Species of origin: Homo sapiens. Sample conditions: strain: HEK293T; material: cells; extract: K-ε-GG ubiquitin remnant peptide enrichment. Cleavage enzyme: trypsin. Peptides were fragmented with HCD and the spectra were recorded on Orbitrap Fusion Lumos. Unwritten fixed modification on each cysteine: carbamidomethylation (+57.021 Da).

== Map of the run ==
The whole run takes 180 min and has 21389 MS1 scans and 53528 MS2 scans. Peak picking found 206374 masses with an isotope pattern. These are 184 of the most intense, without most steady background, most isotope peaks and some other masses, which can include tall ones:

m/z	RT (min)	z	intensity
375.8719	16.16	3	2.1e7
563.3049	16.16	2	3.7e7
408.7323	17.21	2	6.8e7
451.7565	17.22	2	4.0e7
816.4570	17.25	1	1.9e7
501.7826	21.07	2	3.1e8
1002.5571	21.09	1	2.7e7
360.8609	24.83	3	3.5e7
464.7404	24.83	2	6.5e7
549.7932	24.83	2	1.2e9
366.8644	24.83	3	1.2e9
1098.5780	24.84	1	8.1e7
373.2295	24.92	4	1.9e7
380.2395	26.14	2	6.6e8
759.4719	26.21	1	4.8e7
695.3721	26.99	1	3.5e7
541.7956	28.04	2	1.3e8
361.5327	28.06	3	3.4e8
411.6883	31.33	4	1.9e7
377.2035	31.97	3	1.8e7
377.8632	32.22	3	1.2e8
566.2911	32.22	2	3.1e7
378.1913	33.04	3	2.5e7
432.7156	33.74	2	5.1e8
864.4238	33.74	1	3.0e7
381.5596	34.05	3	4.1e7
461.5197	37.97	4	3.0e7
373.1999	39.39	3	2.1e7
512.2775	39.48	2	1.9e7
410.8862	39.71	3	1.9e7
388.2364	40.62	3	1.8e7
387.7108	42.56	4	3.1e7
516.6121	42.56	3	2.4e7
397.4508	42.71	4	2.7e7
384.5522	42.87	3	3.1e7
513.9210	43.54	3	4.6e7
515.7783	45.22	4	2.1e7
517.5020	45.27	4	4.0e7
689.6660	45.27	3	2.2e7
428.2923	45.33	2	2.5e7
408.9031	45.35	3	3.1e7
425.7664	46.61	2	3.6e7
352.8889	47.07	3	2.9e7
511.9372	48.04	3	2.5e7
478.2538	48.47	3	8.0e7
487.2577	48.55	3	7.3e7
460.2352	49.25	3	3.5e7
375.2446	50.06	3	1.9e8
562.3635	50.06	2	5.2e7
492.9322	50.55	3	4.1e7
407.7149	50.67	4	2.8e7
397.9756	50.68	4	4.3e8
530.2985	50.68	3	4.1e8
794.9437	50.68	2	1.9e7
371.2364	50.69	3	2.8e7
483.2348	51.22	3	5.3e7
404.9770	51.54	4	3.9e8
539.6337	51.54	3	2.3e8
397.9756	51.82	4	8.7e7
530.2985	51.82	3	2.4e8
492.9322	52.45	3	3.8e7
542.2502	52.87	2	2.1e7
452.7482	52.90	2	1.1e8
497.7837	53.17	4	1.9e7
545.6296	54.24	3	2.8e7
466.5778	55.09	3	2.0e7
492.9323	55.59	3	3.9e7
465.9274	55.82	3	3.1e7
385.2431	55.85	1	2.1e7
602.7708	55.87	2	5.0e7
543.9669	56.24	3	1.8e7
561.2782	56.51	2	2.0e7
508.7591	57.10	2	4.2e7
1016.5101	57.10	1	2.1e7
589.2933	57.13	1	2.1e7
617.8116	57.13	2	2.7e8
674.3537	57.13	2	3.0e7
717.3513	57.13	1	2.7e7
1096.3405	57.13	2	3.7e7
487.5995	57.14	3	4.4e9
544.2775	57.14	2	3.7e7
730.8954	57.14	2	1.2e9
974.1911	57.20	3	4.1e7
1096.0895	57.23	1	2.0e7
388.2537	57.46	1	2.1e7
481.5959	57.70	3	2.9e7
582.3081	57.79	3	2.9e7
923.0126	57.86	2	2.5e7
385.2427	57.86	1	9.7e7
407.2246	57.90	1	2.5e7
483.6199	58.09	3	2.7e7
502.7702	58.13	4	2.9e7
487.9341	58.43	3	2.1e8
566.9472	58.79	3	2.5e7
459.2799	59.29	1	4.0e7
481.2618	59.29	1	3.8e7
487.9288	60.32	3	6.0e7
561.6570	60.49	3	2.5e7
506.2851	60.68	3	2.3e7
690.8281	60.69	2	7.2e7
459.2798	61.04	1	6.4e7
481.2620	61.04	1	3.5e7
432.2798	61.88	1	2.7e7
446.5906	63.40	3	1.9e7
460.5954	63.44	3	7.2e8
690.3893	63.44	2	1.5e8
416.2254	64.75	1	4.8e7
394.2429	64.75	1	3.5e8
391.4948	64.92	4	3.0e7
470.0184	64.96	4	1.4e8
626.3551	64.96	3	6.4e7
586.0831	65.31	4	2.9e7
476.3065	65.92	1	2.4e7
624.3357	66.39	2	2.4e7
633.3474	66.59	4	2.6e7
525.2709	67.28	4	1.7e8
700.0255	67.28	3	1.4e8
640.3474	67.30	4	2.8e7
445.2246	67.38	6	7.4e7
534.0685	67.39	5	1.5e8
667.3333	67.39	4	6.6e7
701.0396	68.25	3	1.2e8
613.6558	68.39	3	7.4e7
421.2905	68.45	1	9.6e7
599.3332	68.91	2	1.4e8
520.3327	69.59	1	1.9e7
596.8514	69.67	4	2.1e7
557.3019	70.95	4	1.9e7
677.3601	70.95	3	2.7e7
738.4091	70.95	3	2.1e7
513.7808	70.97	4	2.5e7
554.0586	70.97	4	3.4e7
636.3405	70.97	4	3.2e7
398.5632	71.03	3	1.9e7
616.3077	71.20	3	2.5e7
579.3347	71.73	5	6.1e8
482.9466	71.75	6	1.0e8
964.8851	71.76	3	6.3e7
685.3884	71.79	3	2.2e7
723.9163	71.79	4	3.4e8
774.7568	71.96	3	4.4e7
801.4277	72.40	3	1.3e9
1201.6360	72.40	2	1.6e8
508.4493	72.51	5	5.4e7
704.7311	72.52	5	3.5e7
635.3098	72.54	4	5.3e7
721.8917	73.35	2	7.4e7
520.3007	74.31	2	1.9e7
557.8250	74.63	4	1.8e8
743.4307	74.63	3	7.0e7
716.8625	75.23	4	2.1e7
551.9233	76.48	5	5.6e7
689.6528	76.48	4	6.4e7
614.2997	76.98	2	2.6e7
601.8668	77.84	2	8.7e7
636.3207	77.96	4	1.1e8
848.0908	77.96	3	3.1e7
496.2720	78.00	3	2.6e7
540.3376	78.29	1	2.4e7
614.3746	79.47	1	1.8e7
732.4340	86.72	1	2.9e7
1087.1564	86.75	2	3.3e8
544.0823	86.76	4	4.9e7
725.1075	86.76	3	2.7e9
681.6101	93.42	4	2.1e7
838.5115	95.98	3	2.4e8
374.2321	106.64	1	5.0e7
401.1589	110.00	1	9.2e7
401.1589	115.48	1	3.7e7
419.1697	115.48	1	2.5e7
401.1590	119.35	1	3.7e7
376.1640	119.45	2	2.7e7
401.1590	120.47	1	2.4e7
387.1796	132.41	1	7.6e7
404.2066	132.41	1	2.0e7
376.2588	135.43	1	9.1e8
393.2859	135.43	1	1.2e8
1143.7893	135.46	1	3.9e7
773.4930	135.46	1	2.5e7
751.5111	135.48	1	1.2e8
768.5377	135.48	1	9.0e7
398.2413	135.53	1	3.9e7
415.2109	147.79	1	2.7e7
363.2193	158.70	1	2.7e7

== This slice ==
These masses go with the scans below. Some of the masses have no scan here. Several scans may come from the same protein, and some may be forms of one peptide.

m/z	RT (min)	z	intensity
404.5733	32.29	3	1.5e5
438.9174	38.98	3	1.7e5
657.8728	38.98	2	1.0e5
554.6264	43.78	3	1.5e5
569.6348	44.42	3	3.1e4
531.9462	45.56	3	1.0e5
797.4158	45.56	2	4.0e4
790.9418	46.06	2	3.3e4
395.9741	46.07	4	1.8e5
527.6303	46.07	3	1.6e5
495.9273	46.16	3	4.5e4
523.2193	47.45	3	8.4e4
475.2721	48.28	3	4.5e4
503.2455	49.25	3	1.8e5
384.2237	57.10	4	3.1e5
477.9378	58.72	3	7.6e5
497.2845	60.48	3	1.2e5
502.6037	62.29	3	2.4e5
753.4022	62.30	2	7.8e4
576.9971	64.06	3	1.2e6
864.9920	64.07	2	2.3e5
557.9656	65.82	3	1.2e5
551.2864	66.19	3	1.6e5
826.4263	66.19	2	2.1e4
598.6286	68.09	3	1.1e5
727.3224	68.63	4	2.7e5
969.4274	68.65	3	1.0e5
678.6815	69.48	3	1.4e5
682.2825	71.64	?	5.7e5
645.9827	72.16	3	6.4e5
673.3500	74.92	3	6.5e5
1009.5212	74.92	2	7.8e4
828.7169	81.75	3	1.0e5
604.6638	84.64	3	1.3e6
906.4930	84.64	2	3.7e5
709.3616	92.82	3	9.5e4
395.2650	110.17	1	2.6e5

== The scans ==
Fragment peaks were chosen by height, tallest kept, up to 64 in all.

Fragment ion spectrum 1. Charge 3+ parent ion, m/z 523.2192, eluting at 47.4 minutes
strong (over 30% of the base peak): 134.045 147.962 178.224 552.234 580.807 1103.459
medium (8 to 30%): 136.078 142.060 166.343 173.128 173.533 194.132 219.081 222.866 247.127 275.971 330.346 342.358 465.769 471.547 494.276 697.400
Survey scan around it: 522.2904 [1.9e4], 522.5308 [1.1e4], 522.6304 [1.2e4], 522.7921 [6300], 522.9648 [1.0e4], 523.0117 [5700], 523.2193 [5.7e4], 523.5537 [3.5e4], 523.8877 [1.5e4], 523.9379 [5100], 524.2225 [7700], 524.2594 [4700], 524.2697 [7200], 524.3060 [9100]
Peptide candidates:
1) DKK(+114.04)DEEEDMSLD	uncertain, 45%
2) DK(+114.04)KDEEEDMSLD	uncertain, 45%
Positional isomers that this scan does not fully resolve.
Fragment annotation under the best match: 134.045: y1, 247.127: y2, 1103.459: b8, 552.234: b8^2+

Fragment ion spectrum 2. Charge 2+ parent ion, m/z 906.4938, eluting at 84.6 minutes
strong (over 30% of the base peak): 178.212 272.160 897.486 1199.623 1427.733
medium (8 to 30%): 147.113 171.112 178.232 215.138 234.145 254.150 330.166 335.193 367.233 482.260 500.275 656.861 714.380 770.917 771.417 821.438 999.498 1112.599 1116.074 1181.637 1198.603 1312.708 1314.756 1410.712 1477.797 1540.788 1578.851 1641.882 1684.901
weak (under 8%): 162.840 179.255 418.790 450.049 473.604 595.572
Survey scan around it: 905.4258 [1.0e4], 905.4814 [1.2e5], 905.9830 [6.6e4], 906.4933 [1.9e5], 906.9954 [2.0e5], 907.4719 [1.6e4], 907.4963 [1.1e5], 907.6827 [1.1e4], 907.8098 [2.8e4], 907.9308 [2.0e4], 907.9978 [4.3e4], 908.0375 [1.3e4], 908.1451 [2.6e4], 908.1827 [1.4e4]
Peptide candidates:
1) AVTLDK(+114.04)DAYYRRVK	probable, 85%
Fragment annotation: 147.113: y1, 1312.708: y9, 656.861: y9^2+, 1427.733: y10, 714.380: y10^2+, 770.917: y11^2+, 1641.882: y12, 821.438: y12^2+, 171.112: b2, 272.160: b3, 500.275: b5, 1410.712: b11, 254.150: b3-H2O, 367.233: b4-H2O, 482.260: b5-H2O, 897.486: precursor-H2O^2+, 215.138: internal TL, 330.166: internal TLD

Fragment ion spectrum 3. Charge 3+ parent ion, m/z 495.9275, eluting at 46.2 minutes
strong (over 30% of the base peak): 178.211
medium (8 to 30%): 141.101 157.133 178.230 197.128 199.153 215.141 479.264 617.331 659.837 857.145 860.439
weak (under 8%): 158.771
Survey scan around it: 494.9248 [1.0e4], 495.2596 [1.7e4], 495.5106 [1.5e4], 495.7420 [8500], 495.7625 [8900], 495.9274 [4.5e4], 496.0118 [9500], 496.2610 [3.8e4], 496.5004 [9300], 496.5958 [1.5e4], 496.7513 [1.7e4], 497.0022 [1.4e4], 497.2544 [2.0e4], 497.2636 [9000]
Peptide candidates:
1) ELAAQLNEEAK(+114.04)R	uncertain, 45%
Fragment annotation: 617.331: y4, 860.439: y6, 215.141: a2

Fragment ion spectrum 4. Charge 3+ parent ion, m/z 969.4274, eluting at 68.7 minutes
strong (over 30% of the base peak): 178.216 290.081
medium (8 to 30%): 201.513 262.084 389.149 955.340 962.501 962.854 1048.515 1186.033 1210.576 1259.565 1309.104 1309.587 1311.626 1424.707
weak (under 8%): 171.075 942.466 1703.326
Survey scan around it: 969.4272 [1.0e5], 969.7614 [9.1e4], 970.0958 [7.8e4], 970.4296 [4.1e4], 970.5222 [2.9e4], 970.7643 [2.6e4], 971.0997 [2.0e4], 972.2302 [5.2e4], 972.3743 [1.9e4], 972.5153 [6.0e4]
Peptide candidates:
1) CEVFDDEEESK(+114.04)LTYTEIHQEYK	probable, 90%
Fragment annotation: 1210.576: y9, 1311.626: y10, 1424.707: y11, 1186.033: y18^2+, 1259.565: y19^2+, 1309.104: y20^2+, 290.081: b2, 389.149: b3, 262.084: a2

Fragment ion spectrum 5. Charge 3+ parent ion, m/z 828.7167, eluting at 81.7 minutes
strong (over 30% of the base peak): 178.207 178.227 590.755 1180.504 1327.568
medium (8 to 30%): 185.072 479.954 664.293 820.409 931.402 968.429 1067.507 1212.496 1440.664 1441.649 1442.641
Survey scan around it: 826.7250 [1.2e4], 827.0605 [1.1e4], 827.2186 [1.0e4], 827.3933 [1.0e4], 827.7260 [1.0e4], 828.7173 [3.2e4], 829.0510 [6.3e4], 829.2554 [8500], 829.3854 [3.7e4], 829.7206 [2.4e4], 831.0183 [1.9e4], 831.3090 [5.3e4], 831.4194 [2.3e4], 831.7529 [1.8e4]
Peptide candidates:
1) TSGNVEDDLIIFPDDCEFK(+114.04)R	probable, 90%
Fragment annotation: 968.429: y6, 1180.504: y8, 590.755: y8^2+, 1327.568: y9, 664.293: y9^2+, 1440.664: y10, 931.402: b9

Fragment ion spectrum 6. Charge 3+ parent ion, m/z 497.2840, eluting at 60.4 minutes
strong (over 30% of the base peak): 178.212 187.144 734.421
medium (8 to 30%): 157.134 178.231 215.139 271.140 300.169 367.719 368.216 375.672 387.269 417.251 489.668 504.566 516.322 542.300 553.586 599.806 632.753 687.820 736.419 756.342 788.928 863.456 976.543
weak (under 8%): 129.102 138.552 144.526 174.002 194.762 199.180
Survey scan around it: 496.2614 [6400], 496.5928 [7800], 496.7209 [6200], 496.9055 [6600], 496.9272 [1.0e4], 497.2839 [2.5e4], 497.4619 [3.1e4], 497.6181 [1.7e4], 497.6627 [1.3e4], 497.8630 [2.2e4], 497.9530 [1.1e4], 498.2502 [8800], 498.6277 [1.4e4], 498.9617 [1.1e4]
Peptide candidates:
1) TIGK(+114.04)LEPSYVIR	probable, 90%
Fragment annotation: 387.269: y3, 734.421: y6, 367.719: y6^2+, 863.456: y7, 976.543: y8, 215.139: b2, 187.144: a2

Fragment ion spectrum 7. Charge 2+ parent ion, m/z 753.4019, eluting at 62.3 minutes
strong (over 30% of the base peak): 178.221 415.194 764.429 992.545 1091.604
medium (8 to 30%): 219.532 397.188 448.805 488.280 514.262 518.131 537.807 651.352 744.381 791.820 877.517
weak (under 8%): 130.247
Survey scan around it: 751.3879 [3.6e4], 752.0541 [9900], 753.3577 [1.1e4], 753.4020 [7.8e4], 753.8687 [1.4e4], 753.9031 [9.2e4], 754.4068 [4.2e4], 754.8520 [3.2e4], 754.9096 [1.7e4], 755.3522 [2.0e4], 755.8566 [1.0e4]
Peptide candidates:
1) GDK(+114.04)VDILYNNIK	secure, 99%
Fragment annotation: 488.280: y4, 651.352: y5, 764.429: y6, 877.517: y7, 992.545: y8, 1091.604: y9, 415.194: b3, 514.262: b4, 397.188: b3-H2O

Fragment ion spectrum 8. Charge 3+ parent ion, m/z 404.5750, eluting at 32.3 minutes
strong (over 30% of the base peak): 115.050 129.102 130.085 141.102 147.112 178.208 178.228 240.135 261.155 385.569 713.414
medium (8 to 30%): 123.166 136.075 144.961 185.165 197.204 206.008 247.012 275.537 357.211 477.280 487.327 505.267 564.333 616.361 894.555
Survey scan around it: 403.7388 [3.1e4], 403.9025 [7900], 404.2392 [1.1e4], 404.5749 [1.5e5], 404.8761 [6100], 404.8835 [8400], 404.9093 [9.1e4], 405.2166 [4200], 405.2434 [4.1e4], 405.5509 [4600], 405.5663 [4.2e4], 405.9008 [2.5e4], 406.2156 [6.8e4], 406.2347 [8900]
Peptide candidates:
1) KQK(+114.04)PELLNK	favoured, 75%
2) K(+114.04)QKPELLNK	outside chance, 25%
Positional isomers that this scan does not fully resolve.
Fragment annotation under the best match: 147.112: y1, 261.155: y2, 487.327: y4, 616.361: y5, 713.414: y6, 357.211: y6^2+, 129.102: y1-H2O, 130.085: y1-NH3, 240.135: b2-NH3

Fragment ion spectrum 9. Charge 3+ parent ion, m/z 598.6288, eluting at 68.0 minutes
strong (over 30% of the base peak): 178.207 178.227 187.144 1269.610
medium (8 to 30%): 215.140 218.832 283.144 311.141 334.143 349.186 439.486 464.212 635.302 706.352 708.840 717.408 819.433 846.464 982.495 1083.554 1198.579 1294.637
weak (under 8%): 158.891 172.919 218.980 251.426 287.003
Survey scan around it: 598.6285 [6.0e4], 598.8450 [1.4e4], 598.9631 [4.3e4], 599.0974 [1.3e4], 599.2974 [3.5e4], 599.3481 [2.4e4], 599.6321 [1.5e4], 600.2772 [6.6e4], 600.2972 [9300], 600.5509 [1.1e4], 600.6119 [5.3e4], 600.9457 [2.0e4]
Peptide candidates:
1) TLYFADTYLK(+114.04)DSSR	secure, 99%
Fragment annotation: 349.186: y3, 464.212: y4, 706.352: y5, 819.433: y6, 982.495: y7, 1083.554: y8, 1198.579: y9, 1269.610: y10, 635.302: y10^2+, 708.840: y11^2+, 215.140: b2, 187.144: a2, 283.144: internal YF-CO, 311.141: internal YF, 334.143: internal FAD

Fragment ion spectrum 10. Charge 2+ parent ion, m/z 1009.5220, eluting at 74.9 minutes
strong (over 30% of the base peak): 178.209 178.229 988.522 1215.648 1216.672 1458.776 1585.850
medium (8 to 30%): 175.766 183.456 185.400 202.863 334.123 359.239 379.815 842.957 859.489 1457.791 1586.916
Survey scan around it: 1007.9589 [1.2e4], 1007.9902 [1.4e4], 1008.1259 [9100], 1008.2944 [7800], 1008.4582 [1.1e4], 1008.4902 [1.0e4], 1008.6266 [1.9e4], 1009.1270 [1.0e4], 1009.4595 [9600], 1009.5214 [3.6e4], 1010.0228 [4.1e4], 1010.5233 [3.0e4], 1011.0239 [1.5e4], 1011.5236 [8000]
Peptide candidates:
1) AMMVQK(+114.04)NIEMQLQAIR	probable, 90%
Fragment annotation: 359.239: y3, 859.489: y7, 988.522: y8, 1215.648: y10, 1457.791: y11, 1585.850: y12, 842.957: y13^2+, 334.123: b3

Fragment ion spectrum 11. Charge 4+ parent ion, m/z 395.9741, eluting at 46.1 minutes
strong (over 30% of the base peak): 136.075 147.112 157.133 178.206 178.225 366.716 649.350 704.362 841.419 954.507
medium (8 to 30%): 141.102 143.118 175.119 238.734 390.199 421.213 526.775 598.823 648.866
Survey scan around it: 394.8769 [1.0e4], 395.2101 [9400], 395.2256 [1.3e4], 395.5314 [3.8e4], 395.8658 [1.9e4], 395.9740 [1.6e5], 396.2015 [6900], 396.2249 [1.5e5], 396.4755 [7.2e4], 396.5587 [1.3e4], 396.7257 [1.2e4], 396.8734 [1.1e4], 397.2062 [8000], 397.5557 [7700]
Peptide candidates:
1) VALTK(+114.04)LHNSLNEK	secure, 99%
Fragment annotation: 147.112: y1, 390.199: y3, 704.362: y6, 841.419: y7, 421.213: y7^2+, 954.507: y8, 598.823: y9^2+, 649.350: y10^2+, 143.118: a2

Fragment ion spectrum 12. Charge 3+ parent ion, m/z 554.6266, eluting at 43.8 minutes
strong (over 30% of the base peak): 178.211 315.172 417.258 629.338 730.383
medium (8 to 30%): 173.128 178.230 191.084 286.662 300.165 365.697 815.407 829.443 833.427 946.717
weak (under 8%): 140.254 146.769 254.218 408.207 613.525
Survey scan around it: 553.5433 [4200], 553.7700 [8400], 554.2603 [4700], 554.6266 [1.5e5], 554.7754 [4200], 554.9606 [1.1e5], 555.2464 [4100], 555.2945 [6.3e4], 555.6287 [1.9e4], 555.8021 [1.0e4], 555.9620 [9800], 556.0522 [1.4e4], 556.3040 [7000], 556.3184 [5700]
Peptide candidates: no confident match

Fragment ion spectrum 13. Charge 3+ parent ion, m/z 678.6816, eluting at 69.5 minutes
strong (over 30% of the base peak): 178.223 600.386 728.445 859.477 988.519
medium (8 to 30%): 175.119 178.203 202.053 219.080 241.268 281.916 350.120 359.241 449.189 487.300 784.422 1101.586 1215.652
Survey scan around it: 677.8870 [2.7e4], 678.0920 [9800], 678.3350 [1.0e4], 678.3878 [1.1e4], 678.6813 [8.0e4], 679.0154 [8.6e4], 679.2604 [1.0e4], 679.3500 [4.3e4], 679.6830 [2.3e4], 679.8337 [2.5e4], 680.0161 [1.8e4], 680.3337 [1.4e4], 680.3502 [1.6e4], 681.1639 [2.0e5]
Compared with scan 10, this peptide measures about 15.99 Da heavier. Recurring here: scan 10's y3, y7, y8 and y10. Moved by the same mass: scan 10's b3 to 350.120.
Peptide candidates:
1) AM(+15.99)MVQK(+114.04)NIEMQLQAIR	secure, 98%
Fragment annotation: 175.119: y1, 359.241: y3, 487.300: y4, 600.386: y5, 728.445: y6, 859.477: y7, 988.519: y8, 1215.652: y10, 219.080: b2, 350.120: b3, 449.189: b4, 784.422: y12-H2O^2+

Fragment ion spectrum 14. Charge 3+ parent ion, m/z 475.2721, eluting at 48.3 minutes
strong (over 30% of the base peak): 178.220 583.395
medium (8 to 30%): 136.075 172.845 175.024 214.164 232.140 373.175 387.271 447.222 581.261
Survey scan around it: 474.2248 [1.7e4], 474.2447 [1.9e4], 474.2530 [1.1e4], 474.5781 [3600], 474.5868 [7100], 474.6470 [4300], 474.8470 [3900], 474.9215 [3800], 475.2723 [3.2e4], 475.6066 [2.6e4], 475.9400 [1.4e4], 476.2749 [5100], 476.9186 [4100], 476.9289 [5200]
Peptide candidates:
1) ENINQK(+114.04)PVVLR	uncertain, 60%
Fragment annotation: 387.271: y3, 583.395: y5, 581.261: b5-H2O

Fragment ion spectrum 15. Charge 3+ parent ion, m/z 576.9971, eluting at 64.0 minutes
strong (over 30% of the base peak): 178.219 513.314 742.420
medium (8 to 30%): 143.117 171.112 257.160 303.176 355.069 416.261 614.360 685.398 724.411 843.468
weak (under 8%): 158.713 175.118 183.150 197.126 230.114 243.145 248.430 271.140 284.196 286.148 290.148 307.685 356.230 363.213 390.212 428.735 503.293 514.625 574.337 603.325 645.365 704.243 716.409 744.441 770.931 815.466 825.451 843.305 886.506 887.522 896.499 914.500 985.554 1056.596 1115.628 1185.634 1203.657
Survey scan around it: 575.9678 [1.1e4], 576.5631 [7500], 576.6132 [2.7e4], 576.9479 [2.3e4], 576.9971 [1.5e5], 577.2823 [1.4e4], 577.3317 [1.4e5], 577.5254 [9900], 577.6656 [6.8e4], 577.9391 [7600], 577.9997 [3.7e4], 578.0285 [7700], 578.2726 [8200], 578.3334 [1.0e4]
Peptide candidates:
1) AVLK(+114.04)FAAATGATPIAGR	secure, 99%
Fragment annotation: 175.118: y1, 303.176: y3, 416.261: y4, 513.314: y5, 257.160: y5^2+, 614.360: y6, 307.685: y6^2+, 685.398: y7, 742.420: y8, 843.468: y9, 914.500: y10, 985.554: y11, 1056.596: y12, 1203.657: y13, 171.112: b2, 284.196: b3, 744.441: b6, 815.466: b7, 886.506: b8, 1115.628: b11, 286.148: y3-NH3, 724.411: y8-H2O, 825.451: y9-H2O, 896.499: y10-H2O, 1185.634: y13-H2O, 770.931: y15-H2O^2+, 143.117: a2, 230.114: internal ATG, 290.148: internal FAA, 356.230: internal LK(+114.04), 390.212: internal K(+114.04)F, 574.337: internal LK(+114.04)FA

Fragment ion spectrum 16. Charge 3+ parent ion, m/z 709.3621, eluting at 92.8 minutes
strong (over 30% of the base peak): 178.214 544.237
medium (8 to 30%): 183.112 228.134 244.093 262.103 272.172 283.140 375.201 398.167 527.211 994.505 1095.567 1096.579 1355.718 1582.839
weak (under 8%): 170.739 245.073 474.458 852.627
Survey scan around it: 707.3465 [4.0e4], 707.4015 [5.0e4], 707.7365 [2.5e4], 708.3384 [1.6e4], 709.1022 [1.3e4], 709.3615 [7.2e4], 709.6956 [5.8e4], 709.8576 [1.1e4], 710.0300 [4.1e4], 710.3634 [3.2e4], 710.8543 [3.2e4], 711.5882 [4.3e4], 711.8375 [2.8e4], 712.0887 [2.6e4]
Peptide candidates:
1) LNFLTK(+114.04)IHEMLQPGQDQ	probable, 90%
Fragment annotation: 262.103: y2, 544.237: y5, 228.134: b2, 375.201: b3, 1582.839: b12, 244.093: y2-H2O, 245.073: y2-NH3, 527.211: y5-NH3, 283.140: internal QPG, 398.167: internal PGQD

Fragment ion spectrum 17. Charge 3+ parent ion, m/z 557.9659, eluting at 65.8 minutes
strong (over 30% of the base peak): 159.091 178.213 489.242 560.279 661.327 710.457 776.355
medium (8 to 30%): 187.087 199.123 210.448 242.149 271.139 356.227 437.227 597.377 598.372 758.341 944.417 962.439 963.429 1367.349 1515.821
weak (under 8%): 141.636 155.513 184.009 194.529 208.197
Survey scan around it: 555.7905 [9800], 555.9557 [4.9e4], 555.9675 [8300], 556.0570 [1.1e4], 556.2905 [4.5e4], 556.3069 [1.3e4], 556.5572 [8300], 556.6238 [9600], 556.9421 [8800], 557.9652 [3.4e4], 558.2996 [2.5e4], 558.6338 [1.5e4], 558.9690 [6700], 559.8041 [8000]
Peptide candidates:
1) IK(+114.04)LQIWDTAGQER	favoured, 80%
2) IK(+114.04)LQLWDTAGQER	outside chance, 10%
3) IK(+114.04)IQLWDTAGQER	outside chance, 5%
The I/L forms fit the peaks equally well.
Fragment annotation under the best match: 489.242: y4, 560.279: y5, 661.327: y6, 776.355: y7, 962.439: y8, 356.227: b2, 597.377: b4, 710.457: b5, 758.341: y7-H2O, 944.417: y8-H2O, 242.149: internal LQ, 159.091: imm W

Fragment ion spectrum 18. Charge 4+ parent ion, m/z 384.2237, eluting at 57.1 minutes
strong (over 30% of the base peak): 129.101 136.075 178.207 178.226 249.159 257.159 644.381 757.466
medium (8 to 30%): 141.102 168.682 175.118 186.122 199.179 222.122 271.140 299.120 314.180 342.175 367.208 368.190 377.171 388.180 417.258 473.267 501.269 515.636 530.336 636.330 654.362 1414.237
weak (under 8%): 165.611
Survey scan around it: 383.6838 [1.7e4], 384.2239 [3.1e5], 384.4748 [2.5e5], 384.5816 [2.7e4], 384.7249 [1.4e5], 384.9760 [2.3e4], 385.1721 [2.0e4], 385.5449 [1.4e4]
Peptide candidates:
1) KSDGIYIINLK(+114.04)R	secure, 99%
Fragment annotation: 175.118: y1, 417.258: y2, 530.336: y3, 644.381: y4, 757.466: y5, 388.180: b4, 501.269: b5, 257.159: y3-NH3^2+, 314.180: y4-NH3^2+, 473.267: a5, 136.075: imm Y

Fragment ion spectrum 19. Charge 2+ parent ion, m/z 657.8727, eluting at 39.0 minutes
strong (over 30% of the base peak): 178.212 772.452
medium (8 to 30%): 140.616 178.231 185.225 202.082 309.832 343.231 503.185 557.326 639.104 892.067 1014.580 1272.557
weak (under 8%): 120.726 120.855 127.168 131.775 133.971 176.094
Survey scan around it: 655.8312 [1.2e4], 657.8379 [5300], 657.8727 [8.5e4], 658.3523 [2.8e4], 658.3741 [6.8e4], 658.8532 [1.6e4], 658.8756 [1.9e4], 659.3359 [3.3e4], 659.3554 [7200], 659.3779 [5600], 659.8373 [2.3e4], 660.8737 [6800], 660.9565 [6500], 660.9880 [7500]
Peptide candidates:
1) SNVK(+114.04)IQSTPVK	probable, 90%
Fragment annotation: 343.231: y3, 772.452: y7, 1014.580: y8, 557.326: y9^2+, 202.082: b2

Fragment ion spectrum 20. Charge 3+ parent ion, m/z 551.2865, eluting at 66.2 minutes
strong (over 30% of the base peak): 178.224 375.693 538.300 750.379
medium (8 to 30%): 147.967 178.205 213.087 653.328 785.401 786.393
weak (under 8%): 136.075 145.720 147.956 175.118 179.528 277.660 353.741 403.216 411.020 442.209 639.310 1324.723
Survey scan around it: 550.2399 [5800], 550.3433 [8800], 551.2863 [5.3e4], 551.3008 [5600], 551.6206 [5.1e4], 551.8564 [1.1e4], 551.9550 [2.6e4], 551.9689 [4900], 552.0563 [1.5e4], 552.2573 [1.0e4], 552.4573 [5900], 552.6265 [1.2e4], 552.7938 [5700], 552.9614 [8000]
Peptide candidates:
1) QDK(+114.04)AVFVPDIYSR	probable, 90%
Fragment annotation: 175.118: y1, 538.300: y4, 653.328: y5, 750.379: y6, 375.693: y6^2+, 639.310: b5-NH3, 785.401: b6-H2O, 213.087: internal PD, 136.075: imm Y

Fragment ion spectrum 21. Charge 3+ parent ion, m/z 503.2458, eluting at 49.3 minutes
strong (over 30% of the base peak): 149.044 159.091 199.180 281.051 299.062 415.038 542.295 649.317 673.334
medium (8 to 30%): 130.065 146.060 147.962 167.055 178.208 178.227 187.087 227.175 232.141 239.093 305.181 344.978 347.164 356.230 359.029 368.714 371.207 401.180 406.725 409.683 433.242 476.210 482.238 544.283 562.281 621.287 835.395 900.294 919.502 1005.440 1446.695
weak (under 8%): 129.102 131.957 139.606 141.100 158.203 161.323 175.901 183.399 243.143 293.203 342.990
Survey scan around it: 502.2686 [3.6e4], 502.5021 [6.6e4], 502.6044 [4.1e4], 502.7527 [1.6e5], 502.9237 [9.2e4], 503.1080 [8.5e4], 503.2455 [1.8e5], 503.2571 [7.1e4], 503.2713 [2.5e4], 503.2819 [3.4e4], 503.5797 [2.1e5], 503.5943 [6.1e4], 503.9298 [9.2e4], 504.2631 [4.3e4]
Peptide candidates:
1) K(+114.04)LGEMWSEQSAK	secure, 99%
Fragment annotation: 305.181: y3, 433.242: y4, 562.281: y5, 649.317: y6, 835.395: y7, 356.230: b2, 542.295: b4, 673.334: b5, 129.102: y1-H2O, 409.683: y7-NH3^2+, 159.091: imm W

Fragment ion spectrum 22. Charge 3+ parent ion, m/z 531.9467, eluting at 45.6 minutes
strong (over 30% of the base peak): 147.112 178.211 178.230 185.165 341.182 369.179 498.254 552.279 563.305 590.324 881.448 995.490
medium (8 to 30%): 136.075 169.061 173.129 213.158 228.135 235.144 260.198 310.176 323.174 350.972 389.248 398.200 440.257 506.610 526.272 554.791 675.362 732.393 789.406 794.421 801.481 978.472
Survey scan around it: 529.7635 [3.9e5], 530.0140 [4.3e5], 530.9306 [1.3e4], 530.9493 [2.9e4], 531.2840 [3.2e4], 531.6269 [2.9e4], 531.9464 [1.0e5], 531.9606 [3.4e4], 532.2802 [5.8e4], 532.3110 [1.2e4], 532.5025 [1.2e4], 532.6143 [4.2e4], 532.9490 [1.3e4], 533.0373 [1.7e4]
Peptide candidates:
1) EGSLVINSK(+114.04)NQYK	secure, 99%
Fragment annotation: 147.112: y1, 310.176: y2, 552.279: y4, 794.421: y5, 881.448: y6, 995.490: y7, 498.254: y7^2+, 554.791: y8^2+, 978.472: y7-NH3, 169.061: b2-H2O, 369.179: b4-H2O, 526.272: precursor-NH3^3+, 185.165: internal LV-CO, 213.158: internal LV, 228.135: internal IN, 136.075: imm Y

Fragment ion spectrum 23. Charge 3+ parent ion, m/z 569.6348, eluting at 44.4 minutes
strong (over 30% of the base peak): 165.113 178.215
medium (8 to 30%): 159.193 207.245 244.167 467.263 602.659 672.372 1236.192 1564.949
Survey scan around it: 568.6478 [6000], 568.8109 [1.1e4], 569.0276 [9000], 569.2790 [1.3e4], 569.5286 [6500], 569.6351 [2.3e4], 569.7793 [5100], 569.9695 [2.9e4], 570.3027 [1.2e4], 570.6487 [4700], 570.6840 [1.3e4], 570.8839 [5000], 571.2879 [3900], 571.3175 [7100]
Peptide candidates:
1) K(+114.04)SNVSYKNPSLMPK	outside chance, 35%
2) KSNVSYK(+114.04)NPSLMPK	outside chance, 25%
Positional isomers that this scan does not fully resolve.
Fragment annotation under the best match: 244.167: y2, 672.372: y6

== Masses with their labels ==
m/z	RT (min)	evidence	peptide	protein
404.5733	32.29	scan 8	KQK(+114.04)PELLNK (site uncertain)	SUPT16H
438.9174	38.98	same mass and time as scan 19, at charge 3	SNVK(+114.04)IQSTPVK	RAB1A
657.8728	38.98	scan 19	SNVK(+114.04)IQSTPVK	RAB1A
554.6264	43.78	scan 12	unknown	-
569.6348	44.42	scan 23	K(+114.04)SNVSYKNPSLMPK (only a guess)	SUPT16H, if the peptide is right
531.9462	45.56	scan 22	EGSLVINSK(+114.04)NQYK	SUPT16H
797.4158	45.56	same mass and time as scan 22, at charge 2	EGSLVINSK(+114.04)NQYK	SUPT16H
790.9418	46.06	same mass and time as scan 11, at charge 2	VALTK(+114.04)LHNSLNEK	UFL1
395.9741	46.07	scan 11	VALTK(+114.04)LHNSLNEK	UFL1
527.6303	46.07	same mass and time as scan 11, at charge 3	VALTK(+114.04)LHNSLNEK	UFL1
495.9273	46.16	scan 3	ELAAQLNEEAK(+114.04)R (only a guess)	SUPT16H, if the peptide is right
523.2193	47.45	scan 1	DKK(+114.04)DEEEDMSLD (site uncertain)	ADRM1
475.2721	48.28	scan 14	ENINQK(+114.04)PVVLR (uncertain)	DNAJC13, if the peptide is right
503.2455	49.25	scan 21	K(+114.04)LGEMWSEQSAK	HMGB2
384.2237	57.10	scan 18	KSDGIYIINLK(+114.04)R	RPSA (or a close relative)
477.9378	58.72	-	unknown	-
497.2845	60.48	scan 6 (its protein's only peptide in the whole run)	TIGK(+114.04)LEPSYVIR	VPS11 (rests on one peptide)
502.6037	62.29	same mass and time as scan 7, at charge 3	GDK(+114.04)VDILYNNIK	SUPT16H
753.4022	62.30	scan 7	GDK(+114.04)VDILYNNIK	SUPT16H
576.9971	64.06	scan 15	AVLK(+114.04)FAAATGATPIAGR	RPSA (or a close relative)
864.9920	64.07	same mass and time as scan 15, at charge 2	AVLK(+114.04)FAAATGATPIAGR	RPSA (or a close relative)
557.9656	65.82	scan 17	IK(+114.04)LQIWDTAGQER (I or L uncertain)	RAB1A (or a close relative)
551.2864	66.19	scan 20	QDK(+114.04)AVFVPDIYSR	UFL1
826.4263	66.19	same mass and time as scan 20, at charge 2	QDK(+114.04)AVFVPDIYSR	UFL1
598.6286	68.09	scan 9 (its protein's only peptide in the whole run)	TLYFADTYLK(+114.04)DSSR	LLGL2 (rests on one peptide)
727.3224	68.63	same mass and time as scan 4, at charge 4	CEVFDDEEESK(+114.04)LTYTEIHQEYK	CFAP36
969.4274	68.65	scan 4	CEVFDDEEESK(+114.04)LTYTEIHQEYK	CFAP36
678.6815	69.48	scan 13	AM(+15.99)MVQK(+114.04)NIEMQLQAIR	CFAP36
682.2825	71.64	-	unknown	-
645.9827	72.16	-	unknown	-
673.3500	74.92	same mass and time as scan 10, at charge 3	AMMVQK(+114.04)NIEMQLQAIR	CFAP36
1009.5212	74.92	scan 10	AMMVQK(+114.04)NIEMQLQAIR	CFAP36
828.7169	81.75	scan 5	TSGNVEDDLIIFPDDCEFK(+114.04)R	ADRM1
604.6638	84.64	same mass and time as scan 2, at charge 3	AVTLDK(+114.04)DAYYRRVK	SUPT16H
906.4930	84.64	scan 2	AVTLDK(+114.04)DAYYRRVK	SUPT16H
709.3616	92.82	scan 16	LNFLTK(+114.04)IHEMLQPGQDQ	APOL2
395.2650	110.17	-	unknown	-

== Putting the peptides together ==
- Scans 1 and 5: 2 peptides of Proteasomal ubiquitin receptor ADRM1 (ADRM1, Q16186). These scans cover residues 65-84 and 396-407 of its 407 residues.
- Scans 2, 7, 8 and 22: 4 peptides of FACT complex subunit SPT16 (SUPT16H, Q9Y5B9). These scans cover residues 2-15, 335-343, 358-370 and 694-705 of its 1047 residues. Scans 3 and 23 may belong here too.
- Scans 4, 10 and 13: 2 peptides of Cilia- and flagella-associated protein 36 (CFAP36, Q96G28). These scans cover residues 37-58 and 111-126 of its 342 residues.
- Scans 11 and 20: 2 peptides of E3 UFM1-protein ligase 1 (UFL1, O94874). These scans cover residues 239-251 and 621-633 of its 794 residues.
- Scans 15 and 18: 2 peptides of Small ribosomal subunit protein uS2 (RPSA, P08865). These scans cover residues 42-53 and 86-102 of its 295 residues. Each could also come from a close relative.
- Scans 17 and 19: 2 peptides of Ras-related protein Rab-1A (RAB1A, P62820). These scans cover residues 60-72 and 188-198 of its 205 residues. 1 of the peptides could also come from a close relative.